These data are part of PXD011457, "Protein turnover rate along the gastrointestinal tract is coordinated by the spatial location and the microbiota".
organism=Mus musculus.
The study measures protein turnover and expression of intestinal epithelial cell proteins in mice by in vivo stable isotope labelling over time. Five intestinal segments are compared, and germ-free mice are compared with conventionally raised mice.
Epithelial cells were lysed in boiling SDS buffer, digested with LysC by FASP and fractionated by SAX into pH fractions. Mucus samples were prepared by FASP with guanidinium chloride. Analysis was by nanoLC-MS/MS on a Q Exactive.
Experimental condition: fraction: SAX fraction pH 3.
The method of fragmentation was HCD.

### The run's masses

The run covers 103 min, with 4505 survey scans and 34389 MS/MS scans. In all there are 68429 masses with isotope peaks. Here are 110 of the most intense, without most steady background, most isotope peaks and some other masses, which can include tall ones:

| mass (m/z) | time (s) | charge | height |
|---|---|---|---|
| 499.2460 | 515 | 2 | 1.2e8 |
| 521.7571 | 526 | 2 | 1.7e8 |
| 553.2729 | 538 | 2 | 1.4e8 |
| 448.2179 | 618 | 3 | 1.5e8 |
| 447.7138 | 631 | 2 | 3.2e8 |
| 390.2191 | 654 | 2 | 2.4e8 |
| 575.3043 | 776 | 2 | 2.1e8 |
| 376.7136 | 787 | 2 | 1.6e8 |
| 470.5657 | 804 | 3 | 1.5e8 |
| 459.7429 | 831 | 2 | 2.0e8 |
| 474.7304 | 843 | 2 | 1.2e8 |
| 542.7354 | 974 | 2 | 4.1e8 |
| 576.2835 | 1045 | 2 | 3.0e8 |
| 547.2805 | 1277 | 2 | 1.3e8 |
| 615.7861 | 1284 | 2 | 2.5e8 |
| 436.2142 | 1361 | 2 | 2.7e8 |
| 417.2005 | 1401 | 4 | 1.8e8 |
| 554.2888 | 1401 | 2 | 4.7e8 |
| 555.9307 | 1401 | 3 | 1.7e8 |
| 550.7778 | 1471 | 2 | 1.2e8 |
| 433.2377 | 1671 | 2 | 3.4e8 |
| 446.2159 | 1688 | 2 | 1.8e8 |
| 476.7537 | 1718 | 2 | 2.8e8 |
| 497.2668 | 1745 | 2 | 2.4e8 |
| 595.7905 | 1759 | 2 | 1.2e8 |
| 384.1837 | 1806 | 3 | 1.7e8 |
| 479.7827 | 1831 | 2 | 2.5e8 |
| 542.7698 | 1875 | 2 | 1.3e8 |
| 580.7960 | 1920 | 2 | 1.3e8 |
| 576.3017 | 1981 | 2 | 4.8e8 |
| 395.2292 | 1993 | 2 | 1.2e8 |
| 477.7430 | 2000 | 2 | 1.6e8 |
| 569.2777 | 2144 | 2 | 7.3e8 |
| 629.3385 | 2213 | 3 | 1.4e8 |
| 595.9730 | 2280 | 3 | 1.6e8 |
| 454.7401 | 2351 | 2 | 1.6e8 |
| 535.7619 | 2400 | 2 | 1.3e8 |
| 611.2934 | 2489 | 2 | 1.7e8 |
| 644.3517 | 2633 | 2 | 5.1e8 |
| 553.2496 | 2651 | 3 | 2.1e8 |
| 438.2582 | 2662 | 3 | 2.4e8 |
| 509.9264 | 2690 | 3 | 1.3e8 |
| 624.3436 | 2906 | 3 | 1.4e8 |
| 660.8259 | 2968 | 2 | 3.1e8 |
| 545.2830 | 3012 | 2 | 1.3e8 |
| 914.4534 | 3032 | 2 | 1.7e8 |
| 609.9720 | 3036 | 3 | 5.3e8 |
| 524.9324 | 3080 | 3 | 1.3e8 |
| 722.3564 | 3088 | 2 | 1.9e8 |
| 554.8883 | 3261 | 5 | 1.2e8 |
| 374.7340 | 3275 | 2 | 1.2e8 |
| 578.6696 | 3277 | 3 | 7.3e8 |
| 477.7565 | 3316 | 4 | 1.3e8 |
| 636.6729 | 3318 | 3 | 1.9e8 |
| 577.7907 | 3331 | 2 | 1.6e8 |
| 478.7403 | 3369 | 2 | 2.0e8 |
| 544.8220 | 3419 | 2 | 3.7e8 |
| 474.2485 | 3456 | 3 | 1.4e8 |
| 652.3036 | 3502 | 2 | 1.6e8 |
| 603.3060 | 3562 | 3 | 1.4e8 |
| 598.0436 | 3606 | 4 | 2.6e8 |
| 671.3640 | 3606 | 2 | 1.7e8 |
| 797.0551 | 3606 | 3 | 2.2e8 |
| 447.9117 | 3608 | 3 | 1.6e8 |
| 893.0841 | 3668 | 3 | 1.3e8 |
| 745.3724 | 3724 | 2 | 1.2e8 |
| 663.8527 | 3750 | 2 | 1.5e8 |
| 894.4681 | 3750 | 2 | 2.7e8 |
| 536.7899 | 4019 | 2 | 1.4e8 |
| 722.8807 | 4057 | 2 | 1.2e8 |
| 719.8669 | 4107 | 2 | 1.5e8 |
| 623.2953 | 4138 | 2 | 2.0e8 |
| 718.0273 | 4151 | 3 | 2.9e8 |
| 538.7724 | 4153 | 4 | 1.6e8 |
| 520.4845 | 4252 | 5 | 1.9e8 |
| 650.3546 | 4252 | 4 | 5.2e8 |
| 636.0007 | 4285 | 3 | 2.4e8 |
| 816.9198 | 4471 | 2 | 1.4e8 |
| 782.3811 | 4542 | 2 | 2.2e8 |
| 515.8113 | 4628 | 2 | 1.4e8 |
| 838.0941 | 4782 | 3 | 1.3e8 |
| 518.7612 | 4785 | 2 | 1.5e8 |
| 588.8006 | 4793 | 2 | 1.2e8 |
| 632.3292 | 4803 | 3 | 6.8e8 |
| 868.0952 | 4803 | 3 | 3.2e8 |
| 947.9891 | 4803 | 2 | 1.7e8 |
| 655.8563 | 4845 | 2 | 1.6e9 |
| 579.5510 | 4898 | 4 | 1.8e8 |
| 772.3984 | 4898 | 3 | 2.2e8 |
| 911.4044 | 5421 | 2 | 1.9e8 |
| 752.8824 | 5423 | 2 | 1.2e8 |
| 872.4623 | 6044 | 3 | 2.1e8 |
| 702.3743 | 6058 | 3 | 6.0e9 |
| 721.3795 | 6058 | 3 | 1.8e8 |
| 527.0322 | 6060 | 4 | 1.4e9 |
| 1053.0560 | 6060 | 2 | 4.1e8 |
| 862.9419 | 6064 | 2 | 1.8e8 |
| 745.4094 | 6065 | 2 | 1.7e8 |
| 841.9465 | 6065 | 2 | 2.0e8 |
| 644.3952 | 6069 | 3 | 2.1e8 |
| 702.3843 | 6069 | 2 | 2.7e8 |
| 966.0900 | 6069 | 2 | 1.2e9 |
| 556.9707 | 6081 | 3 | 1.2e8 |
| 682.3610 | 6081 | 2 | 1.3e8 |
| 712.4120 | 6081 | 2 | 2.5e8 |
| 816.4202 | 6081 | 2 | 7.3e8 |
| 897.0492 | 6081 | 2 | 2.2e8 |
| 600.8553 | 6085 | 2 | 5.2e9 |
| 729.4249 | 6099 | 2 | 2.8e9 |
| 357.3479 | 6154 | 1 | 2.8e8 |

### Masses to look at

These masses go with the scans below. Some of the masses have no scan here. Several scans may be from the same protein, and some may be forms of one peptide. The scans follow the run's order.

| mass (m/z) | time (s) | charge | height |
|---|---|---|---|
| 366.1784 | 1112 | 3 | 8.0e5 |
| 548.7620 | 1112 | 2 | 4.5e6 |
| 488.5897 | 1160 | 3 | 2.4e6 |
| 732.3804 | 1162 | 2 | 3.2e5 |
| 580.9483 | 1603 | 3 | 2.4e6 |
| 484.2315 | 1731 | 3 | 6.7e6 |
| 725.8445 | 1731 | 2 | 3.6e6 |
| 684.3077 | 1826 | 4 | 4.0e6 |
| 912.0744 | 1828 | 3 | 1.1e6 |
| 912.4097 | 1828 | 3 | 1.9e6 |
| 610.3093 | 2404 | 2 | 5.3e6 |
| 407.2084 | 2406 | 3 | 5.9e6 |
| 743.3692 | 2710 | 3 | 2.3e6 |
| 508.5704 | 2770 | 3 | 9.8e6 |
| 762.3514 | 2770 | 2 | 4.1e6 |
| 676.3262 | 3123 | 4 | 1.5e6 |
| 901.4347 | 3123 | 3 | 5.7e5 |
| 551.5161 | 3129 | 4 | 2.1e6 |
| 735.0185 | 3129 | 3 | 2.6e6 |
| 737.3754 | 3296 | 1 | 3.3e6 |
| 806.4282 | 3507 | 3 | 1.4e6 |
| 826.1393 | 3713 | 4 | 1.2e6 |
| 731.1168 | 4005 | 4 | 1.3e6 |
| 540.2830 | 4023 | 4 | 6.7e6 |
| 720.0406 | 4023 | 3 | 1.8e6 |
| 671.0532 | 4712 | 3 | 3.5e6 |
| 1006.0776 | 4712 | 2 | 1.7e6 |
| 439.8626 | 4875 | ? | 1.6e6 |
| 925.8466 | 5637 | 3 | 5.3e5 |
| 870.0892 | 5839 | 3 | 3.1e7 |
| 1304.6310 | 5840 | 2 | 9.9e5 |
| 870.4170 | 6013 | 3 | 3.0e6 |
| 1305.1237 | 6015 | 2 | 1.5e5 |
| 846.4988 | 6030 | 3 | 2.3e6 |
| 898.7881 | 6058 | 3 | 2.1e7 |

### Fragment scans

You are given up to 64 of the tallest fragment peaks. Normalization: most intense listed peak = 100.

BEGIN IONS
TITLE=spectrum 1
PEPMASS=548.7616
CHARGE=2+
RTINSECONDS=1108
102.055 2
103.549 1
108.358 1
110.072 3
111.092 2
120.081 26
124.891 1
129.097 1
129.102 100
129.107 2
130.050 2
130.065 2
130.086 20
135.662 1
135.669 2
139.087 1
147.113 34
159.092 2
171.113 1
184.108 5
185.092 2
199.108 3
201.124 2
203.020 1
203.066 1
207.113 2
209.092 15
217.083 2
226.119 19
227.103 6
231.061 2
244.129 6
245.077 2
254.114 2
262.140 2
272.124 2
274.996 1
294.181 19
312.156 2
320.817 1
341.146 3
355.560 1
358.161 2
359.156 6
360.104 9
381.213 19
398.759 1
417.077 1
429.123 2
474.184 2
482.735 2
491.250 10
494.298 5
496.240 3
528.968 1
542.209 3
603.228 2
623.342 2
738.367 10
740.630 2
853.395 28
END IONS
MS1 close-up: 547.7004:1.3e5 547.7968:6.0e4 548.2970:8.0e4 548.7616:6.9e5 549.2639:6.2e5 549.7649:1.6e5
Rank 1: DKDDELSFK (99%)
From: Abl interactor 1 (Abi1, Q8CBW3)
Fragment assignments: 129.10 [y1-H2O+]; 147.11 [y1+]; 853.40 [y7+]; 120.08 [imm. F]; 130.09 [y1-NH3+]; 226.12 [b2-H2O+]; 381.21 [y3+]; 294.18 [y2+]; 491.25 [y8++]; 738.37 [y6+]; 360.10 [internal DDE]; 227.10 [b2-NH3+]; 244.13 [b2+]; 359.16 [b3+]; 494.30 [y4+]; 341.15 [b3-H2O+]; 623.34 [y5+]; 201.12 [internal LS]; 231.06 [internal DD]; 217.08 [internal DE-CO]; 102.06 [imm. E]; 245.08 [internal DE]; 482.74 [y8-NH3++]; 474.18 [b4+]; 358.16 [internal DEL]; 603.23 [b5+]; 203.07 [internal DD-CO]

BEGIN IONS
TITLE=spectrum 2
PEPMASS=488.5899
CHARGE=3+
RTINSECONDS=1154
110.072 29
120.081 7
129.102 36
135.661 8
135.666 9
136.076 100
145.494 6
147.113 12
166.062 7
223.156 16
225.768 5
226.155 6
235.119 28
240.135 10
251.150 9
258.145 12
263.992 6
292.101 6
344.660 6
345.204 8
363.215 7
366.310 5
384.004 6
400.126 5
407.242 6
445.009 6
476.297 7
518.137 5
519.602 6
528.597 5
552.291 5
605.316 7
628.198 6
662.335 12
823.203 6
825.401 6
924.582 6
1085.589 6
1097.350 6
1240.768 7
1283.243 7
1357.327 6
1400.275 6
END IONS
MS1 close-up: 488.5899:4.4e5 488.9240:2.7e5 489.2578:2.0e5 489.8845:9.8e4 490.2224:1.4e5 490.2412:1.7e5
Rank 1: KPHIYYGSLEEK (99%)
From: U4/U6 small nuclear ribonucleoprotein Prp4 (Prpf4, Q9DAW6)
Fragment assignments: 136.08 [imm. Y]; 129.10 [y1-H2O+]; 110.07 [imm. H]; 235.12 [internal PH]; 223.16 [internal HI-CO]; 258.15 [y2-H2O+]; 147.11 [y1+]; 662.34 [y6+]; 251.15 [internal HI]; 345.20 [b3-H2O+]; 605.32 [y5+]; 476.30 [b4+]; 363.22 [b3+]; 226.16 [b2+]; 825.40 [y7+]

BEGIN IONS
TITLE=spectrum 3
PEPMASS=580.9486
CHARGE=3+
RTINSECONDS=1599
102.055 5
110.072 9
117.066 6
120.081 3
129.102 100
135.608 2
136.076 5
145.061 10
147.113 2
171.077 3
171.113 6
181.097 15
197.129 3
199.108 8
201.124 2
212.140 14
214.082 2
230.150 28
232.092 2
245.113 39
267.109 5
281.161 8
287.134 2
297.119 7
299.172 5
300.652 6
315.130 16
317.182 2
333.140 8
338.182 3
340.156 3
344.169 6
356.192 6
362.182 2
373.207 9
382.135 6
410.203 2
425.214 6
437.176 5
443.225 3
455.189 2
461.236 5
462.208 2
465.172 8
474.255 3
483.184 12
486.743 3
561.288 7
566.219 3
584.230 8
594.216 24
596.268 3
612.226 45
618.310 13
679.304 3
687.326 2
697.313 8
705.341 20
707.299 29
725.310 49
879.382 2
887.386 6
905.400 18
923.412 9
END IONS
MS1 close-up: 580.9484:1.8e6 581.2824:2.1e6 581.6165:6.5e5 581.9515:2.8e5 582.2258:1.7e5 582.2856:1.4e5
Rank 1: ETDHEIPTISGSTKPE (99%)
From: Sodium- and chloride-dependent neutral and basic amino acid transporter B(0+) (Slc6a14, Q9JMA9)
Fragment assignments: 725.31 [b6+]; 612.23 [b5+]; 245.11 [y2+]; 707.30 [b6-H2O+]; 230.15 [internal TK]; 594.22 [b5-H2O+]; 705.34 [y7+]; 905.40 [b8-H2O+]; 181.10 [internal PT-H2O]; 212.14 [internal TK-H2O]; 618.31 [y6+]; 483.18 [b4+]; 145.06 [internal SG]; 923.41 [b8+]; 110.07 [imm. H]; 373.21 [y3+]; 697.31 [a6+]; 333.14 [internal SGST]; 465.17 [b4-H2O+]; 199.11 [internal PT]; 584.23 [a5+]; 561.29 [y5+]; 171.11 [internal PT-CO]; 300.65 [y6-H2O++]; 382.14 [internal DHE]; 344.17 [y7-H2O++]; 117.07 [internal SG-CO]; 102.06 [a1+]; 299.17 [internal STK-H2O]; 267.11 [internal HE]; 474.26 [y4+]; 317.18 [internal STK]; 687.33 [y7-H2O+]; 232.09 [internal SGS]; 455.19 [a4+]; 462.21 [b8++]; 201.12 [internal IS]; 214.08 [internal SGS-H2O]

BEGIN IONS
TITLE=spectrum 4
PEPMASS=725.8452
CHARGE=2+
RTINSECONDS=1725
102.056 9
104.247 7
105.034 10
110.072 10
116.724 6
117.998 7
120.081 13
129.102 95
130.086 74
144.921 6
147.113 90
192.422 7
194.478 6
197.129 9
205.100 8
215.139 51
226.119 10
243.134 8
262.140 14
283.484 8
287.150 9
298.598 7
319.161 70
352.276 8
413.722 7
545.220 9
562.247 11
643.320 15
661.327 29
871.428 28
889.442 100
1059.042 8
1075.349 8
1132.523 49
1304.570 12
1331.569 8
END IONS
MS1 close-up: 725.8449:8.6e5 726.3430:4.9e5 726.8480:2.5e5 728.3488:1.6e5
Rank 1: EIFRDLDQDGDK (99%)
From: 45 kDa calcium-binding protein (Sdf4, Q61112)
Fragment assignments: 889.44 [b7+]; 129.10 [y1-H2O+]; 147.11 [y1+]; 130.09 [y1-NH3+]; 319.16 [y3+]; 215.14 [a2+]; 1132.52 [b9+]; 661.33 [b5+]; 871.43 [b7-H2O+]; 643.32 [b5-H2O+]; 262.14 [y2+]; 120.08 [imm. F]; 1304.57 [b11+]; 562.25 [y5+]; 102.06 [a1+]; 545.22 [y5-NH3+]; 243.13 [b2+]

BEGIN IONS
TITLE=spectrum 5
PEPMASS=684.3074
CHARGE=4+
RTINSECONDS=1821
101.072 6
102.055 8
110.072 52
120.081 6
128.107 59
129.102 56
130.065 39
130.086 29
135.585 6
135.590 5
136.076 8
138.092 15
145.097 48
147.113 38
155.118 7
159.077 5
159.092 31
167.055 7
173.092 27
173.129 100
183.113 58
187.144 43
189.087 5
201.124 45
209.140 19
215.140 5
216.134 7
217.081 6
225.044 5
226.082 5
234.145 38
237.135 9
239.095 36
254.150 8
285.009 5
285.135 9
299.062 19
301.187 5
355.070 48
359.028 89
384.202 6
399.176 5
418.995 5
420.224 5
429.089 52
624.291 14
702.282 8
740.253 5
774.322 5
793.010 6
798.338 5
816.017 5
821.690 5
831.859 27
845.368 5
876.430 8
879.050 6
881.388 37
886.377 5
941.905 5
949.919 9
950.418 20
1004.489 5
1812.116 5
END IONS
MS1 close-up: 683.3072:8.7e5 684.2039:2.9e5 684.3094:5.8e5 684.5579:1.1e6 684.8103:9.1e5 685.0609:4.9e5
Rank 1: VTASSENFHVGENDENQERGNWSK (99%)
From: Sodium- and chloride-dependent neutral and basic amino acid transporter B(0+) (Slc6a14, Q9JMA9)
Fragment assignments: 173.13 [a2+]; 183.11 [b2-H2O+]; 129.10 [y1-H2O+]; 110.07 [imm. H]; 145.10 [internal TA-CO]; 201.12 [b2+]; 147.11 [y1+]; 234.15 [y2+]; 881.39 [y15++]; 159.09 [imm. W]; 130.09 [y1-NH3+]; 173.09 [internal TA]; 831.86 [y14++]; 209.14 [internal HV-CO]; 624.29 [y10++]; 237.14 [internal HV]; 949.92 [y16++]; 285.14 [internal FH]; 102.06 [imm. E]; 254.15 [b3-H2O+]; 876.43 [y7+]; 216.13 [y2-H2O+]; 101.07 [imm. Q]; 217.08 [internal SE]; 879.05 [y23+++]; 120.08 [imm. F]; 384.20 [internal FHV]; 420.22 [y3+]; 399.18 [internal NFH]; 159.08 [internal AS]; 1004.49 [y8+]; 821.69 [y21+++]; 189.09 [internal SE-CO]; 845.37 [y22+++]

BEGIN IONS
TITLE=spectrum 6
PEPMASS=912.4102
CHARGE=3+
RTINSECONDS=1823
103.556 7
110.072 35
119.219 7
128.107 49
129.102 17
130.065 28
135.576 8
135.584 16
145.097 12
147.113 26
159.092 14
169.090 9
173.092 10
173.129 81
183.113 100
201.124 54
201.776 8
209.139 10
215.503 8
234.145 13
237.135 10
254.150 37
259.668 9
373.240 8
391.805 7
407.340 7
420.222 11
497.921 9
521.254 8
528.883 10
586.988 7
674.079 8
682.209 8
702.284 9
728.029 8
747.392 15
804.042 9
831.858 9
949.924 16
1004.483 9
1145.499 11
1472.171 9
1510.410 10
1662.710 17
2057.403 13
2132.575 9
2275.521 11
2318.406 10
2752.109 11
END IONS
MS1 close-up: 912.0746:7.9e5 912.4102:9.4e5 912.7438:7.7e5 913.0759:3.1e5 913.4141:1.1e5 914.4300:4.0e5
Rank 1: VTASSENFHVGENDENQERGNWSK picked at isotope +1 (90%)
From: Sodium- and chloride-dependent neutral and basic amino acid transporter B(0+) (Slc6a14, Q9JMA9)
Fragment assignments: 183.11 [b2-H2O+]; 173.13 [a2+]; 201.12 [b2+]; 254.15 [b3-H2O+]; 110.07 [imm. H]; 147.11 [y1+]; 129.10 [y1-H2O+]; 1662.71 [y14+]; 949.92 [y16++]; 747.39 [y6+]; 159.09 [imm. W]; 234.15 [y2+]; 145.10 [internal TA-CO]; 420.22 [y3+]; 237.14 [internal HV]; 173.09 [internal TA]; 209.14 [internal HV-CO]; 831.86 [y14++]; 1004.48 [y8+]

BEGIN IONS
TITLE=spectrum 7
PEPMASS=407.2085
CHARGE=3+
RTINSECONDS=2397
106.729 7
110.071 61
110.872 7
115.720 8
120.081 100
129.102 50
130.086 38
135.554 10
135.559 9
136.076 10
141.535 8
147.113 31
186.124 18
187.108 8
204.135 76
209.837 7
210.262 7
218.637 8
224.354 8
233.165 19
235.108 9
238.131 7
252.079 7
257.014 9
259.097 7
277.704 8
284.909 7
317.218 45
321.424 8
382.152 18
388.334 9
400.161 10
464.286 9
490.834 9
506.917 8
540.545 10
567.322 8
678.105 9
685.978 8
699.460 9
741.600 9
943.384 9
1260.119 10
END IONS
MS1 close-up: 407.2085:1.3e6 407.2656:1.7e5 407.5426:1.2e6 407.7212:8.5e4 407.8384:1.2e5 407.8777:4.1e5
Rank 1: DFHQEVFLGK (99%)
From: 45 kDa calcium-binding protein (Sdf4, Q61112)
Fragment assignments: 120.08 [imm. F]; 204.14 [y2+]; 110.07 [imm. H]; 129.10 [y1-H2O+]; 317.22 [y3+]; 130.09 [y1-NH3+]; 147.11 [y1+]; 382.15 [b3-H2O+]; 186.12 [y2-H2O+]; 400.16 [b3+]; 235.11 [a2+]; 464.29 [y4+]; 187.11 [y2-NH3+]

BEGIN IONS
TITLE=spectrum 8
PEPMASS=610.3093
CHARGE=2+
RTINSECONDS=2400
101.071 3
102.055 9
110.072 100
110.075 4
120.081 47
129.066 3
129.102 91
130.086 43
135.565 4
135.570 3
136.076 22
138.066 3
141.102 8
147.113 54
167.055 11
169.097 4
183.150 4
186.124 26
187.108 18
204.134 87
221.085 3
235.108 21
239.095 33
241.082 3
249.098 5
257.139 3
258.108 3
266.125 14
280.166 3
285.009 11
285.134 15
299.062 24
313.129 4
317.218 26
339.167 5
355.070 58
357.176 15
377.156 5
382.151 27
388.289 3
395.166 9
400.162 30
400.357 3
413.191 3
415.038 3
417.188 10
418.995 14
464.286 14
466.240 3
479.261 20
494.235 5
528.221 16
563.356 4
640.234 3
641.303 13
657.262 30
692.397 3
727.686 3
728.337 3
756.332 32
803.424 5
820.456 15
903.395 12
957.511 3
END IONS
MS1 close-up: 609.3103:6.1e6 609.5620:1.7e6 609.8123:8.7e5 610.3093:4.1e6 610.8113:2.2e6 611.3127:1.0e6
The same neutral mass as scan 7, in a different charge state and at about the same time. Shared peaks include that scan's b3+, y1+, y2+, y3+ and y4+.
Rank 1: DFHQEVFLGK (99%)
From: 45 kDa calcium-binding protein (Sdf4, Q61112)
Fragment assignments: 110.07 [imm. H]; 129.10 [y1-H2O+]; 204.13 [y2+]; 147.11 [y1+]; 120.08 [imm. F]; 130.09 [y1-NH3+]; 756.33 [b6+]; 657.26 [b5+]; 400.16 [b3+]; 382.15 [b3-H2O+]; 317.22 [y3+]; 186.12 [y2-H2O+]; 235.11 [a2+]; 479.26 [y8++]; 187.11 [y2-NH3+]; 528.22 [b4+]; 820.46 [y7+]; 357.18 [internal QEV]; 285.13 [internal FH]; 464.29 [y4+]; 266.13 [internal HQ]; 903.40 [b7+]; 102.06 [imm. E]; 395.17 [internal HQE]; 339.17 [internal QEV-H2O]; 494.24 [internal HQEV]; 377.16 [internal HQE-H2O]; 803.42 [y7-NH3+]; 563.36 [y5+]; 257.14 [internal FH-CO]; 692.40 [y6+]; 957.51 [y8+]; 640.23 [b5-NH3+]; 728.34 [a6+]; 258.11 [internal QE]; 101.07 [imm. Q]; 413.19 [internal FHQ]

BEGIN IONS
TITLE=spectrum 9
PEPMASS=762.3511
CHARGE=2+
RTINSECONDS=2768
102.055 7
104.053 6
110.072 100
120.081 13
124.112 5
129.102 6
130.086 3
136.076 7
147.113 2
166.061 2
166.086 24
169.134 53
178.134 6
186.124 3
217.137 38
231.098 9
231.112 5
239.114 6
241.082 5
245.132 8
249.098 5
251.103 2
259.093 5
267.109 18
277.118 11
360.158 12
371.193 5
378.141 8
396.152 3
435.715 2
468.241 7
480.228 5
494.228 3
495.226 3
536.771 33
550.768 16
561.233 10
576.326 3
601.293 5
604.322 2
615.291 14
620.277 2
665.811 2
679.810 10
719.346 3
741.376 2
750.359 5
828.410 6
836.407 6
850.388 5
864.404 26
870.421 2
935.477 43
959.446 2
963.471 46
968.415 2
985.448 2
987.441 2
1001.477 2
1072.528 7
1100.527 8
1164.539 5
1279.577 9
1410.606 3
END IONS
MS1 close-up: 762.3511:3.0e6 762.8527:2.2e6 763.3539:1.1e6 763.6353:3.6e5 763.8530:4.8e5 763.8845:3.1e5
Rank 1: LMDYARNVHEEF (99%)
From: 45 kDa calcium-binding protein (Sdf4, Q61112)
Fragment assignments: 110.07 [imm. H]; 963.47 [b8+]; 935.48 [a8+]; 217.14 [a2+]; 864.40 [b7+]; 166.09 [y1+]; 267.11 [internal HE]; 550.77 [b9++]; 615.29 [b10++]; 120.08 [imm. F]; 360.16 [b3+]; 277.12 [y2-H2O+]; 561.23 [y4+]; 679.81 [b11++]; 1279.58 [y10+]; 231.10 [internal EE-CO]; 1100.53 [b9+]; 245.13 [b2+]; 378.14 [internal HEE-H2O]; 136.08 [imm. Y]; 102.06 [imm. E]; 1072.53 [a9+]; 836.41 [a7+]; 239.11 [internal HE-CO]; 104.05 [imm. M]; 259.09 [internal EE]; 750.36 [b6+]; 1164.54 [y9+]; 241.08 [internal EE-H2O]; 249.10 [internal HE-H2O]; 396.15 [internal HEE]; 1410.61 [y11+]; 1001.48 [y8+]

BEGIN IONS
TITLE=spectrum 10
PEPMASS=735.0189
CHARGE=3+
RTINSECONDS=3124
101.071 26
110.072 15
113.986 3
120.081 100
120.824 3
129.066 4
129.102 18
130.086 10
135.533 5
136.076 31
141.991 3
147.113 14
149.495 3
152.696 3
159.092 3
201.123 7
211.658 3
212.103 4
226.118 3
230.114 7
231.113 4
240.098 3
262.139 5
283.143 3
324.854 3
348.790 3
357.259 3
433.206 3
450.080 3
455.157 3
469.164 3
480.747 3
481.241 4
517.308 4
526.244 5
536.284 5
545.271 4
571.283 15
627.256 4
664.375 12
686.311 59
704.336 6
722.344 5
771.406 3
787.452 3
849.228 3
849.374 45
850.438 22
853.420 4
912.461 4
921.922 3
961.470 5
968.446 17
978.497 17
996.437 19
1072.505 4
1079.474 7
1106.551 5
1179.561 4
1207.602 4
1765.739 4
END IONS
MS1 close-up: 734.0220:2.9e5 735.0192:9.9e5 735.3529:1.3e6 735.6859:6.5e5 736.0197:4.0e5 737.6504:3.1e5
Rank 1: DIREGDYFTQQGEFRVDK (99%)
From: Dolichyl-diphosphooligosaccharide--protein glycosyltransferase subunit STT3B (Stt3b, Q3TDQ1)
Fragment assignments: 120.08 [imm. F]; 686.31 [b6+]; 849.37 [b7+]; 136.08 [imm. Y]; 101.07 [imm. Q]; 850.44 [y7+]; 996.44 [b8+]; 129.10 [y1-H2O+]; 978.50 [y8+]; 968.45 [a8+]; 571.28 [b5+]; 147.11 [y1+]; 664.38 [y5+]; 130.09 [y1-NH3+]; 201.12 [a2+]; 1079.47 [b9-H2O+]; 230.11 [internal TQ]; 961.47 [y8-NH3+]; 1106.55 [y9+]; 262.14 [y2+]; 545.27 [y9-NH3++]; 481.24 [y8-NH3++]; 1207.60 [y10+]; 517.31 [y4+]; 212.10 [internal TQ-H2O]; 921.92 [b15++]; 480.75 [y8-H2O++]

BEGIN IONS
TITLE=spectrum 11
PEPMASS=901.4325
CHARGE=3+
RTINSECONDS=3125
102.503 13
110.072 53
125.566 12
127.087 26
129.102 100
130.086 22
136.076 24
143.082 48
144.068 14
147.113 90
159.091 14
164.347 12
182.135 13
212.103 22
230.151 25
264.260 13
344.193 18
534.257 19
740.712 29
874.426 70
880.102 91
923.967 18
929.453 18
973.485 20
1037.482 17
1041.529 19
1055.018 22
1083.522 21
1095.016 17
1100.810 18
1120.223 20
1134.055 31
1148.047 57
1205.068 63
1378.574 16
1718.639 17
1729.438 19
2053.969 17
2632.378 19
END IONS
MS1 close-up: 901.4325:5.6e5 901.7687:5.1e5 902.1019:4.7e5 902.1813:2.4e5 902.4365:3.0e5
Rank 1: SMAENRHLQYERFIVAYGENM[+15.9949]K (90%)
From: Thiol S-methyltransferase TMT1B (Tmt1b, Q9DD20)
Fragment assignments: 129.10 [y1-H2O+]; 147.11 [y1+]; 1205.07 [b20++]; 1148.05 [b19++]; 110.07 [imm. H]; 1134.06 [y18-NH3++]; 230.15 [y2-CH4SO+]; 136.08 [imm. Y]; 130.09 [y1-NH3+]; 1055.02 [b17++]; 1083.52 [b18++]; 973.49 [b16++]; 534.26 [b9++]; 344.19 [y3-CH4SO+]; 929.45 [b15-NH3++]

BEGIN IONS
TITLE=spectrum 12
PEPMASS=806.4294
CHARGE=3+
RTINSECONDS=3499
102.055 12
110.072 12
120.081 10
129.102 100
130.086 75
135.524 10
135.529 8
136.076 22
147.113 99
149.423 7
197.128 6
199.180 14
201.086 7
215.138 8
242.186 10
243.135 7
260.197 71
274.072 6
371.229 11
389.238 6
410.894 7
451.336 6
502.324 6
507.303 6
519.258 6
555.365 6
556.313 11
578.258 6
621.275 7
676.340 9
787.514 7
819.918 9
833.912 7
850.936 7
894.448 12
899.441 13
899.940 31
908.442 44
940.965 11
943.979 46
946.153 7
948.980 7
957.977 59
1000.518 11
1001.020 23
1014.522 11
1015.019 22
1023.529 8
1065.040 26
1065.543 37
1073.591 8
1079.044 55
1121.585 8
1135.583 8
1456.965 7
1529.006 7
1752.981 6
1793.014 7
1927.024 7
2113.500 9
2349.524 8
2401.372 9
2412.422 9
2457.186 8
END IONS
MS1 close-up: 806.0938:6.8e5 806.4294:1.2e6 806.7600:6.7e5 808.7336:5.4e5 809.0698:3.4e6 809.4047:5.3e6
Rank 1: LLTARHFRDEELSC[+57.0215]SVLELK picked at isotope +1 (85%); else something unlisted (15%)
From: Serine (or cysteine) peptidase inhibitor, clade A, member 3K (Serpina3k, A0A0R4J0I1)
Fragment assignments: 129.10 [y1-H2O+]; 147.11 [y1+]; 130.09 [y1-NH3+]; 260.20 [y2+]; 957.98 [b16++]; 1079.04 [b18++]; 908.44 [b15++]; 899.94 [b15-NH3++]; 1015.02 [b17++ M+1]; 199.18 [a2+]; 899.44 [b15-H2O++]; 110.07 [imm. H]; 102.06 [imm. E]; 371.23 [y3-H2O+]; 1014.52 [b17++]; 120.08 [imm. F]; 242.19 [y2-H2O+]; 676.34 [b11-NH3++]; 1135.58 [b19++]; 215.14 [internal LT]; 243.14 [internal EL]; 948.98 [b16-H2O++]; 197.13 [internal LT-H2O]; 389.24 [y3+]; 555.37 [b5+]; 502.32 [y4+]

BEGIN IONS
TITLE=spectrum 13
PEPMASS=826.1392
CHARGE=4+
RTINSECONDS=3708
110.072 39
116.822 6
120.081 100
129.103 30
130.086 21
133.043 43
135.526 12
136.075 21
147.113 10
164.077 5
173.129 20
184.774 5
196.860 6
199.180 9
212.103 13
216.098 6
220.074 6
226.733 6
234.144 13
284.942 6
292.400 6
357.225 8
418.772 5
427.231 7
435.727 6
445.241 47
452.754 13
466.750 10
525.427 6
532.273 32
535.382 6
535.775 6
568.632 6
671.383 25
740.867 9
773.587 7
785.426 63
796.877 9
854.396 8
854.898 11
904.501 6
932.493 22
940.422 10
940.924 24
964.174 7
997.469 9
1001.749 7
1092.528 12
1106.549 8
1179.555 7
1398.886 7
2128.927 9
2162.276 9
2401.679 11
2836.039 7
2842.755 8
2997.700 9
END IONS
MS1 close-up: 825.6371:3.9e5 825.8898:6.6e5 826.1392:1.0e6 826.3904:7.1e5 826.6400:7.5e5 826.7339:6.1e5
Rank 1: SLRSLNNFC[+57.0215]SQIGDDRPISYC[+57.0215]HFSPNSK picked at isotope +2 (90%)
From: U4/U6 small nuclear ribonucleoprotein Prp4 (Prpf4, Q9DAW6)
Fragment assignments: 120.08 [imm. F]; 785.43 [b7+]; 445.24 [y4+]; 133.04 [imm. C(cam)]; 110.07 [imm. H]; 532.27 [y5+]; 129.10 [y1-H2O+]; 671.38 [b6+]; 940.92 [y16++ M+1]; 932.49 [b8+]; 130.09 [y1-NH3+]; 136.08 [imm. Y]; 173.13 [a2+]; 234.14 [y2+]; 212.10 [internal PN]; 1092.53 [b9+]; 854.90 [b15++ M+1]; 940.42 [y16++]; 466.75 [b8++]; 147.11 [y1+]; 796.88 [b14++]; 854.40 [b15++]; 357.23 [b3+]; 427.23 [b4-NH3+]; 1179.56 [b10+]; 904.50 [a8+]; 216.10 [internal SQ]

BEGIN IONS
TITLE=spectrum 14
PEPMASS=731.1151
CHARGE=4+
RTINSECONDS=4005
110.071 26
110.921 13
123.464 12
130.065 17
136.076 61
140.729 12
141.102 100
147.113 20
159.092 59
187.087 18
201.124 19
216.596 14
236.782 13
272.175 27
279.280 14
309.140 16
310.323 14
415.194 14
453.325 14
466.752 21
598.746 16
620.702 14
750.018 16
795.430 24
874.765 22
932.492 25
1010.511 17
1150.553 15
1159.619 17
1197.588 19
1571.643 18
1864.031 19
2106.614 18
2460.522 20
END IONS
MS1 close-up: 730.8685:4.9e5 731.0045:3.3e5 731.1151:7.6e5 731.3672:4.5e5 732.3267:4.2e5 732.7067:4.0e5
Rank 1: IWDLNMEN[+0.9840]RPVETYQVHEYLRSK (40%); else IWDLNMENRPVETYQVHEYLRSK picked at isotope +1 (35%); else IWDLN[+0.9840]MENRPVETYQVHEYLRSK (5%); else something unlisted (20%)
From: Serine/threonine-protein phosphatase 2A 55 kDa regulatory subunit B alpha isoform (Ppp2r2a, Q6P1F6)
Fragment assignments, taking the likeliest candidate: 136.08 [imm. Y]; 159.09 [imm. W]; 272.18 [a2+]; 110.07 [imm. H]; 932.49 [y7+]; 795.43 [y6+]; 874.77 [y21+++]; 466.75 [y7++]; 147.11 [y1+]; 1197.59 [y19++]; 1010.51 [y16++]; 1159.62 [y9+]; 415.19 [b3+]

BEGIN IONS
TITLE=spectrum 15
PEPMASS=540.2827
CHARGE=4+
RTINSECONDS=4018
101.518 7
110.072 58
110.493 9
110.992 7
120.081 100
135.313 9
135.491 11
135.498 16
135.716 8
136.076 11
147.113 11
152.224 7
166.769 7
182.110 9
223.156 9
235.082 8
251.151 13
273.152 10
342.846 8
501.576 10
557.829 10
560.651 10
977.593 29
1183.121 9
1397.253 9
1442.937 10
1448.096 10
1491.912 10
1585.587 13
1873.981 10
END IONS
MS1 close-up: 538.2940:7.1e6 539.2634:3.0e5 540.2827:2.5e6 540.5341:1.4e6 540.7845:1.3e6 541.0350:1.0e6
Rank 1: HLEEAFTSEHWLVRIYK (90%)
From: Dolichyl-diphosphooligosaccharide--protein glycosyltransferase subunit STT3B (Stt3b, Q3TDQ1)
Fragment assignments: 120.08 [imm. F]; 110.07 [imm. H]; 977.59 [y7+]; 251.15 [b2+]; 147.11 [y1+]; 136.08 [imm. Y]; 557.83 [y8++]; 223.16 [a2+]

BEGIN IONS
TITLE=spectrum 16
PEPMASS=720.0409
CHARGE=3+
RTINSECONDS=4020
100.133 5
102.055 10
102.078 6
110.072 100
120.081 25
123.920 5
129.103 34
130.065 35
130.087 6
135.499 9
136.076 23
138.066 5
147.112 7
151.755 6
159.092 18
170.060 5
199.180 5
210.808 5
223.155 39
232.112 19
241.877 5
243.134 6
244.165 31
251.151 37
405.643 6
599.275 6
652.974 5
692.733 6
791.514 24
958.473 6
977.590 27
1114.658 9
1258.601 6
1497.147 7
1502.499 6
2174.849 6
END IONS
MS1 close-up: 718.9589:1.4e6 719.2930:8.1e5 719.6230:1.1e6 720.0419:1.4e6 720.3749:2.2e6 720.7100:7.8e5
Same neutral mass as scan 15, at another charge and at about the same time. Recurring here: that scan's b2+, y1+ and y7+.
Rank 1: HLEEAFTSEHWLVRIYK (90%)
From: Dolichyl-diphosphooligosaccharide--protein glycosyltransferase subunit STT3B (Stt3b, Q3TDQ1)
Fragment assignments: 110.07 [imm. H]; 223.16 [a2+]; 251.15 [b2+]; 129.10 [y1-H2O+]; 977.59 [y7+]; 120.08 [imm. F]; 791.51 [y6+]; 136.08 [imm. Y]; 159.09 [imm. W]; 102.06 [imm. E]; 1114.66 [y8+]; 147.11 [y1+]; 243.13 [internal LE]; 130.09 [y1-NH3+]

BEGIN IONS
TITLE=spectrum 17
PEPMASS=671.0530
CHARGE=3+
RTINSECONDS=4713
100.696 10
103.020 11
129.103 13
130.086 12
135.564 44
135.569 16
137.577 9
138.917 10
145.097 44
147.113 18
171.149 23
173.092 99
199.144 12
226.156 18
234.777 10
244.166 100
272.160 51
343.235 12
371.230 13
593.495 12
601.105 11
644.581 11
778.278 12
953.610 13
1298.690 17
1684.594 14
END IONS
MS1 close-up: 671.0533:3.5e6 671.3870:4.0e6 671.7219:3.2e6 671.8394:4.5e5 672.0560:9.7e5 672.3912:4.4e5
Rank 1: TAVVVGTVTDDVRILEVPK (90%)
From: Large ribosomal subunit protein eL18 (Rpl18, P35980)
Fragment assignments: 244.17 [y2+]; 173.09 [b2+]; 272.16 [b3+]; 145.10 [a2+]; 171.15 [internal VV-CO]; 147.11 [y1+]; 226.16 [y2-H2O+]; 953.61 [y8+]; 371.23 [b4+]; 129.10 [y1-H2O+]; 130.09 [y1-NH3+]; 199.14 [internal VV]; 343.24 [y3+]

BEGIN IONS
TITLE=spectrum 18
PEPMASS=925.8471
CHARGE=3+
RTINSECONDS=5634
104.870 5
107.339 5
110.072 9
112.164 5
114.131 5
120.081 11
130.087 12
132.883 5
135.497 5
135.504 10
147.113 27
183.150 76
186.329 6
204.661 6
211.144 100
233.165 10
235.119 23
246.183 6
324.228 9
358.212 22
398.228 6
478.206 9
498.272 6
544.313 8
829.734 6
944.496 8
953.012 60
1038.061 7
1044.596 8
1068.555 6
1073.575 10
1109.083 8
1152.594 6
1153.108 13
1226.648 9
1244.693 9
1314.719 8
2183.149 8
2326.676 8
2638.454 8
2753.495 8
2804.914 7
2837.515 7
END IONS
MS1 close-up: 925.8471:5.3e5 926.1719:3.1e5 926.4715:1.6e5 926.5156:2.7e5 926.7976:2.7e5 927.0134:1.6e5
Rank 1: IPIFSAAGLPHNEIAAQIC[+57.0215]RQAGLVK picked at isotope +1 (90%)
From: V-type proton ATPase subunit B, brain isoform (Atp6v1b2, P62814) (or a close relative)
Fragment assignments: 211.14 [b2+]; 183.15 [a2+]; 953.01 [y17++]; 147.11 [y1+]; 235.12 [internal PH]; 358.21 [internal PIF]; 130.09 [y1-NH3+]; 120.08 [imm. F]; 1073.58 [y20++]; 110.07 [imm. H]; 324.23 [b3+]; 478.21 [internal PHNE]; 1226.65 [y11-NH3+]; 944.50 [y17-NH3++]; 1044.60 [y9+]; 1314.72 [y12+]; 1109.08 [y21++]; 1038.06 [y19++]; 246.18 [y2+]; 1152.59 [y22++]

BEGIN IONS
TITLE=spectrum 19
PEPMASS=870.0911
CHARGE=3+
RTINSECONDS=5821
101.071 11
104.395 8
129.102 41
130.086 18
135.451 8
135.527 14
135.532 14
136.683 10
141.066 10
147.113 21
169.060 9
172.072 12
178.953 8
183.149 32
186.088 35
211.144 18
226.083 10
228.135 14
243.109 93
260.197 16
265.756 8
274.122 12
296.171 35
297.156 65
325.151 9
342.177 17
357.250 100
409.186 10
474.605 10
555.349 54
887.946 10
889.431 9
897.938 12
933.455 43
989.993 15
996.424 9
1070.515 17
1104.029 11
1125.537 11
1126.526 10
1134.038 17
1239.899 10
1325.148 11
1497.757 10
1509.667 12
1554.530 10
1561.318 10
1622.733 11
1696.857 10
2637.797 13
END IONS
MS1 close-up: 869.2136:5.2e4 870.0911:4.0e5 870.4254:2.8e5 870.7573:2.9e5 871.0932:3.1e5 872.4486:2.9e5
Rank 1: ANGVQC[+57.0215]LAC[+57.0215]YMEAGRVC[+57.0215]IPTPLK (90%)
From: UPAR/Ly6 domain-containing protein (1810065E05Rik, Q9D8K1)
Fragment assignments: 357.25 [y3+]; 243.11 [b3+]; 555.35 [y5+]; 933.46 [y16++]; 129.10 [y1-H2O+]; 186.09 [b2+]; 183.15 [internal IP-CO]; 147.11 [y1+]; 130.09 [y1-NH3+]; 211.14 [internal IP]; 342.18 [b4+]; 1134.04 [y19++]; 260.20 [y2+]; 989.99 [y17++]; 228.14 [internal VQ]; 897.94 [y15++]; 172.07 [internal NG]; 274.12 [internal C[+57.0215]L]; 1125.54 [y19-NH3++]; 101.07 [imm. Q]; 226.08 [b3-NH3+]; 325.15 [b4-NH3+]; 169.06 [b2-NH3+]; 889.43 [y15-NH3++]

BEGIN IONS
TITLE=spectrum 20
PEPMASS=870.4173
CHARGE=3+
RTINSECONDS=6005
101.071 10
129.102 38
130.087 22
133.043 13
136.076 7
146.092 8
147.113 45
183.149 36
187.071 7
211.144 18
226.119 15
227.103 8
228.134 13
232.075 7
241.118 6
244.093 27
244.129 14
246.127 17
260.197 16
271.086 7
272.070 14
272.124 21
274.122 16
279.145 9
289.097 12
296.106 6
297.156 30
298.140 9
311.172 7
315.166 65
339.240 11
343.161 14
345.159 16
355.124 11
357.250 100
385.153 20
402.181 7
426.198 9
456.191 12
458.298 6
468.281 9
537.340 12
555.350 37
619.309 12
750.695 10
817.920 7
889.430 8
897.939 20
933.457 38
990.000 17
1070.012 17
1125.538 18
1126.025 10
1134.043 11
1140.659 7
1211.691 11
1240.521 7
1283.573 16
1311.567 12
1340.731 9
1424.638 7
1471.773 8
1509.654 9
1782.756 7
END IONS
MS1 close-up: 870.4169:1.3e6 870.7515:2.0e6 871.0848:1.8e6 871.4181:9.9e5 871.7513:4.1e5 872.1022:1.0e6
Against scan 19, the neutral mass is about 0.98 Da heavier. Shared peaks include that scan's y1+, y2+, y3+, y5+, y15++, y16++, y17++ and y19++. Moved by the same mass: scan 19's b2+ to 187.07, b3+ to 244.09, b4+ to 343.16.
Rank 1: AN[+0.9840]GVQC[+57.0215]LAC[+57.0215]YMEAGRVC[+57.0215]IPTPLK (98%)
From: UPAR/Ly6 domain-containing protein (1810065E05Rik, Q9D8K1)
Fragment assignments: 357.25 [y3+]; 315.17 [a4+]; 147.11 [y1+]; 129.10 [y1-H2O+]; 933.46 [y16++]; 555.35 [y5+]; 183.15 [internal IP-CO]; 244.09 [b3+]; 130.09 [y1-NH3+]; 272.12 [internal N[+0.9840]GV]; 897.94 [y15++]; 211.14 [internal IP]; 1125.54 [y19-NH3++]; 990.00 [y17++]; 1070.01 [y18++]; 246.13 [internal C[+57.0215]L-CO]; 274.12 [internal C[+57.0215]L]; 260.20 [y2+]; 345.16 [internal C[+57.0215]LA]; 343.16 [b4+]; 228.13 [internal VQ]; 133.04 [imm. C(cam)]; 537.34 [y5-H2O+]; 289.10 [internal QC[+57.0215]]; 339.24 [y3-H2O+]; 1211.69 [y11+]; 1134.04 [y19++]; 101.07 [imm. Q]; 1340.73 [y12+]; 1471.77 [y13+]; 889.43 [y15-NH3++]; 817.92 [y14++]; 136.08 [imm. Y]; 232.08 [internal AC[+57.0215]]; 402.18 [internal QC[+57.0215]L]; 187.07 [b2+]; 1140.66 [y10+]; 458.30 [y4+]

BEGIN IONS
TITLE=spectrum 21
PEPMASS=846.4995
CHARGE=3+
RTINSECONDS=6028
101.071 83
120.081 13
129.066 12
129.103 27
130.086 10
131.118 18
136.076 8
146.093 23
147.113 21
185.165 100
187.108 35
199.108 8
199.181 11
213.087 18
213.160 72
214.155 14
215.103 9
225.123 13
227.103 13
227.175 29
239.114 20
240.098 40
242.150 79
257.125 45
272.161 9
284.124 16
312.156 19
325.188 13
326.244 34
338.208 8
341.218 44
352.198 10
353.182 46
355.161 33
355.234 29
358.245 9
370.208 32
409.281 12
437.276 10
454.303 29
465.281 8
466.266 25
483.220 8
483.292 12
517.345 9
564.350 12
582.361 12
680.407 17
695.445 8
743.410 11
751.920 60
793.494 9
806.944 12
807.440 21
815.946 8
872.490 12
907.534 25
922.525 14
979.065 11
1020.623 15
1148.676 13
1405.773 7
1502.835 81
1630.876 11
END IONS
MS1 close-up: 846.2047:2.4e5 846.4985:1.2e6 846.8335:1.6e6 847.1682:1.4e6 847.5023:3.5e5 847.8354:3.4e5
Rank 1: VLQQLLVLQPEQQLNIYRTLK (95%)
From: Phosphatidate cytidylyltransferase 1 (Cds1, P98191)
Fragment assignments: 185.17 [a2+]; 101.07 [imm. Q]; 1502.84 [y12+]; 213.16 [b2+]; 751.92 [y12++]; 341.22 [b3+]; 326.24 [internal LLV]; 355.16 [internal QPE]; 370.21 [internal LQQ]; 454.30 [internal QLLV]; 355.23 [internal QLL]; 129.10 [y1-H2O+]; 907.53 [y7+]; 807.44 [y13-NH3++]; 147.11 [y1+]; 680.41 [y5+]; 1020.62 [y8+]; 1148.68 [y9+]; 582.36 [b5+]; 564.35 [b5-H2O+]; 806.94 [y13-H2O++]; 872.49 [y14++]; 483.29 [internal LQQL]; 1630.88 [y13+]; 743.41 [y12-NH3++]; 130.09 [y1-NH3+]; 793.49 [y6+]; 517.35 [y4+]; 483.22 [internal QPEQ]; 136.08 [imm. Y]; 695.45 [b6+]; 815.95 [y13++]; 1405.77 [y11+]

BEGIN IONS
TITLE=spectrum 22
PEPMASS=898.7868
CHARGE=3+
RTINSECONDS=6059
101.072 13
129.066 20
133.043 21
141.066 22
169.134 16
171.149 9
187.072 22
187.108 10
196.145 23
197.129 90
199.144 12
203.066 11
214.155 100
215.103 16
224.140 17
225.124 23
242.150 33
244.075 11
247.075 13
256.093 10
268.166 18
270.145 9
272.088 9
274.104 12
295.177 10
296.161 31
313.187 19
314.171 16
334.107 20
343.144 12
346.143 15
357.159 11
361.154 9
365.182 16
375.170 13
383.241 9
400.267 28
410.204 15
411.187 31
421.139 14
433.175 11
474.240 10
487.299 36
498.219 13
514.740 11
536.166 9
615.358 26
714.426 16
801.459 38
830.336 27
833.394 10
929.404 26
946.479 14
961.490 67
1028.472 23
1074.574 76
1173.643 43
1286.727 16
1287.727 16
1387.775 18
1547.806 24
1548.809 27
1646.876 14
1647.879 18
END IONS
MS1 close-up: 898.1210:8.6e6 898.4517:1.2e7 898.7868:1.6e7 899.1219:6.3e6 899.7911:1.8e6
Rank 1: QLADSSMDVVVC[+57.0215]TLVLC[+57.0215]SVQSPRK picked at isotope +2 (99%)
From: Thiol S-methyltransferase TMT1B (Tmt1b, Q9DD20)
Fragment assignments: 214.16 [a2+]; 1074.57 [y9+]; 961.49 [y8+]; 1173.64 [y10+]; 801.46 [y7+]; 487.30 [y4+]; 242.15 [b2+]; 296.16 [b3-NH3+]; 411.19 [b4-NH3+]; 400.27 [y3+]; 1548.81 [y13+ M+1]; 830.34 [b8-H2O+]; 929.40 [b9-H2O+]; 615.36 [y5+]; 1547.81 [y13+]; 1028.47 [b10-H2O+]; 225.12 [b2-NH3+]; 187.07 [internal AD]; 133.04 [imm. C(cam)]; 334.11 [internal SMD]; 313.19 [b3+]; 1647.88 [y14+ M+1]; 1387.78 [y12+]; 224.14 [b2-H2O+]; 314.17 [internal DVV]; 714.43 [y6+]; 1287.73 [y11+ M+1]; 215.10 [internal DV]; 1286.73 [y11+]; 346.14 [internal MDV]; 410.20 [b4-H2O+]; 1646.88 [y14+]; 421.14 [internal DSSM]; 247.08 [internal MD]; 375.17 [internal C[+57.0215]TL]; 101.07 [a1+]; 498.22 [b5-NH3+]; 343.14 [internal VC[+57.0215]T-H2O]; 199.14 [internal VV]; 274.10 [internal ADS]; 203.07 [internal DS]; 357.16 [internal C[+57.0215]TL-H2O]; 433.18 [internal SMDV]; 187.11 [internal SV]; 256.09 [internal ADS-H2O]; 474.24 [internal VC[+57.0215]TL]; 295.18 [b3-H2O+]; 361.15 [internal VC[+57.0215]T]; 171.15 [internal VV-CO]; 383.24 [y3-NH3+]

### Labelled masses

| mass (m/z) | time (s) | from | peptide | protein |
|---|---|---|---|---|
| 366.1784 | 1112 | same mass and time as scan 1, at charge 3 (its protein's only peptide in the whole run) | DKDDELSFK | Abi1 (rests on one peptide) |
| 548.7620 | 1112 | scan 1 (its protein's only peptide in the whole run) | DKDDELSFK | Abi1 (rests on one peptide) |
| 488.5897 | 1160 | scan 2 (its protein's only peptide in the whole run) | KPHIYYGSLEEK | Prpf4 (rests on one peptide) |
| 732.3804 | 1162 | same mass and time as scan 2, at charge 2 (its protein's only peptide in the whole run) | KPHIYYGSLEEK | Prpf4 (rests on one peptide) |
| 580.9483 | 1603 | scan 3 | ETDHEIPTISGSTKPE | Slc6a14 |
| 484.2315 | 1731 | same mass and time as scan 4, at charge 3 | EIFRDLDQDGDK | Sdf4 |
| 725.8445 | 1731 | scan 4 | EIFRDLDQDGDK | Sdf4 |
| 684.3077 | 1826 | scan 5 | VTASSENFHVGENDENQERGNWSK | Slc6a14 |
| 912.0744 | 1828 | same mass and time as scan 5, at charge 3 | VTASSENFHVGENDENQERGNWSK | Slc6a14 |
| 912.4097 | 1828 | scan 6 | VTASSENFHVGENDENQERGNWSK picked at isotope +1 | Slc6a14 |
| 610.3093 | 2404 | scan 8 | DFHQEVFLGK | Sdf4 |
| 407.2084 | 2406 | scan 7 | DFHQEVFLGK | Sdf4 |
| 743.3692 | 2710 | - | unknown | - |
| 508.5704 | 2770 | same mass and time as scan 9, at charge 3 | LMDYARNVHEEF | Sdf4 |
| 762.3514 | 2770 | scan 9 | LMDYARNVHEEF | Sdf4 |
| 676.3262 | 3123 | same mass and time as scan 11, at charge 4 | SMAENRHLQYERFIVAYGENM[+15.9949]K | Tmt1b |
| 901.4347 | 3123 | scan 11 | SMAENRHLQYERFIVAYGENM[+15.9949]K | Tmt1b |
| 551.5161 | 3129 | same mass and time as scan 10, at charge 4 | DIREGDYFTQQGEFRVDK | Stt3b |
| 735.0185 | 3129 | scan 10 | DIREGDYFTQQGEFRVDK | Stt3b |
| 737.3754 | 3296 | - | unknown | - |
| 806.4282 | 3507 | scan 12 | LLTARHFRDEELSC[+57.0215]SVLELK picked at isotope +1 | Serpina3k |
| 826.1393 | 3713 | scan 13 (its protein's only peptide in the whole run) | SLRSLNNFC[+57.0215]SQIGDDRPISYC[+57.0215]HFSPNSK picked at isotope +2 | Prpf4 (rests on one peptide) |
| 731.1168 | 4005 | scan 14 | IWDLNMEN[+0.9840]RPVETYQVHEYLRSK (modification uncertain) | Ppp2r2a |
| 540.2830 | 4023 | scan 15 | HLEEAFTSEHWLVRIYK | Stt3b |
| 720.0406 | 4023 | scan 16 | HLEEAFTSEHWLVRIYK | Stt3b |
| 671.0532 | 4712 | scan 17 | TAVVVGTVTDDVRILEVPK | Rpl18 |
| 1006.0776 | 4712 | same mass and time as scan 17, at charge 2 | TAVVVGTVTDDVRILEVPK | Rpl18 |
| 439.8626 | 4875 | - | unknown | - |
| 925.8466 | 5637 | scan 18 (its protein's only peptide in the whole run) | IPIFSAAGLPHNEIAAQIC[+57.0215]RQAGLVK picked at isotope +1 | Atp6v1b2 (or a close relative) (rests on one peptide) |
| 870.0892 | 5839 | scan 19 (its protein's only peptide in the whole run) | ANGVQC[+57.0215]LAC[+57.0215]YMEAGRVC[+57.0215]IPTPLK | UPAR/Ly6 domain-containing protein (Q9D8K1) (rests on one peptide) |
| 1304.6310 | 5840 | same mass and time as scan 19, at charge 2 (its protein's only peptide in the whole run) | ANGVQC[+57.0215]LAC[+57.0215]YMEAGRVC[+57.0215]IPTPLK | UPAR/Ly6 domain-containing protein (Q9D8K1) (rests on one peptide) |
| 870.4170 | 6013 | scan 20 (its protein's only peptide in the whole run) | AN[+0.9840]GVQC[+57.0215]LAC[+57.0215]YMEAGRVC[+57.0215]IPTPLK | UPAR/Ly6 domain-containing protein (Q9D8K1) (rests on one peptide) |
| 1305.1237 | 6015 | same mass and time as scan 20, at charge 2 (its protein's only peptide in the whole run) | AN[+0.9840]GVQC[+57.0215]LAC[+57.0215]YMEAGRVC[+57.0215]IPTPLK | UPAR/Ly6 domain-containing protein (Q9D8K1) (rests on one peptide) |
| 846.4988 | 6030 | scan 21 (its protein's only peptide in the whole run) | VLQQLLVLQPEQQLNIYRTLK | Cds1 (rests on one peptide) |
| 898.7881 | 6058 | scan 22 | QLADSSMDVVVC[+57.0215]TLVLC[+57.0215]SVQSPRK picked at isotope +2 | Tmt1b |

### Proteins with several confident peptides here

- Scans 2 and 13: 2 peptides of U4/U6 small nuclear ribonucleoprotein Prp4 (Prpf4, Q9DAW6). These scans cover residues 26-37 and 216-243 of its 521 residues.
- Scans 3, 5 and 6: 2 peptides of Sodium- and chloride-dependent neutral and basic amino acid transporter B(0+) (Slc6a14, Q9JMA9). These scans cover residues 18-41 and 623-638 of its 638 residues.
- Scans 4, 7, 8 and 9: 3 peptides of 45 kDa calcium-binding protein (Sdf4, Q61112). These scans cover residues 75-84, 239-250 and 350-361 of its 361 residues.
- Scans 10, 15 and 16: 2 peptides of Dolichyl-diphosphooligosaccharide--protein glycosyltransferase subunit STT3B (Stt3b, Q3TDQ1). These scans cover residues 686-703 and 752-768 of its 823 residues.
- Scans 11 and 22: 2 peptides of Thiol S-methyltransferase TMT1B (Tmt1b, Q9DD20). These scans cover residues 110-155 of its 244 residues.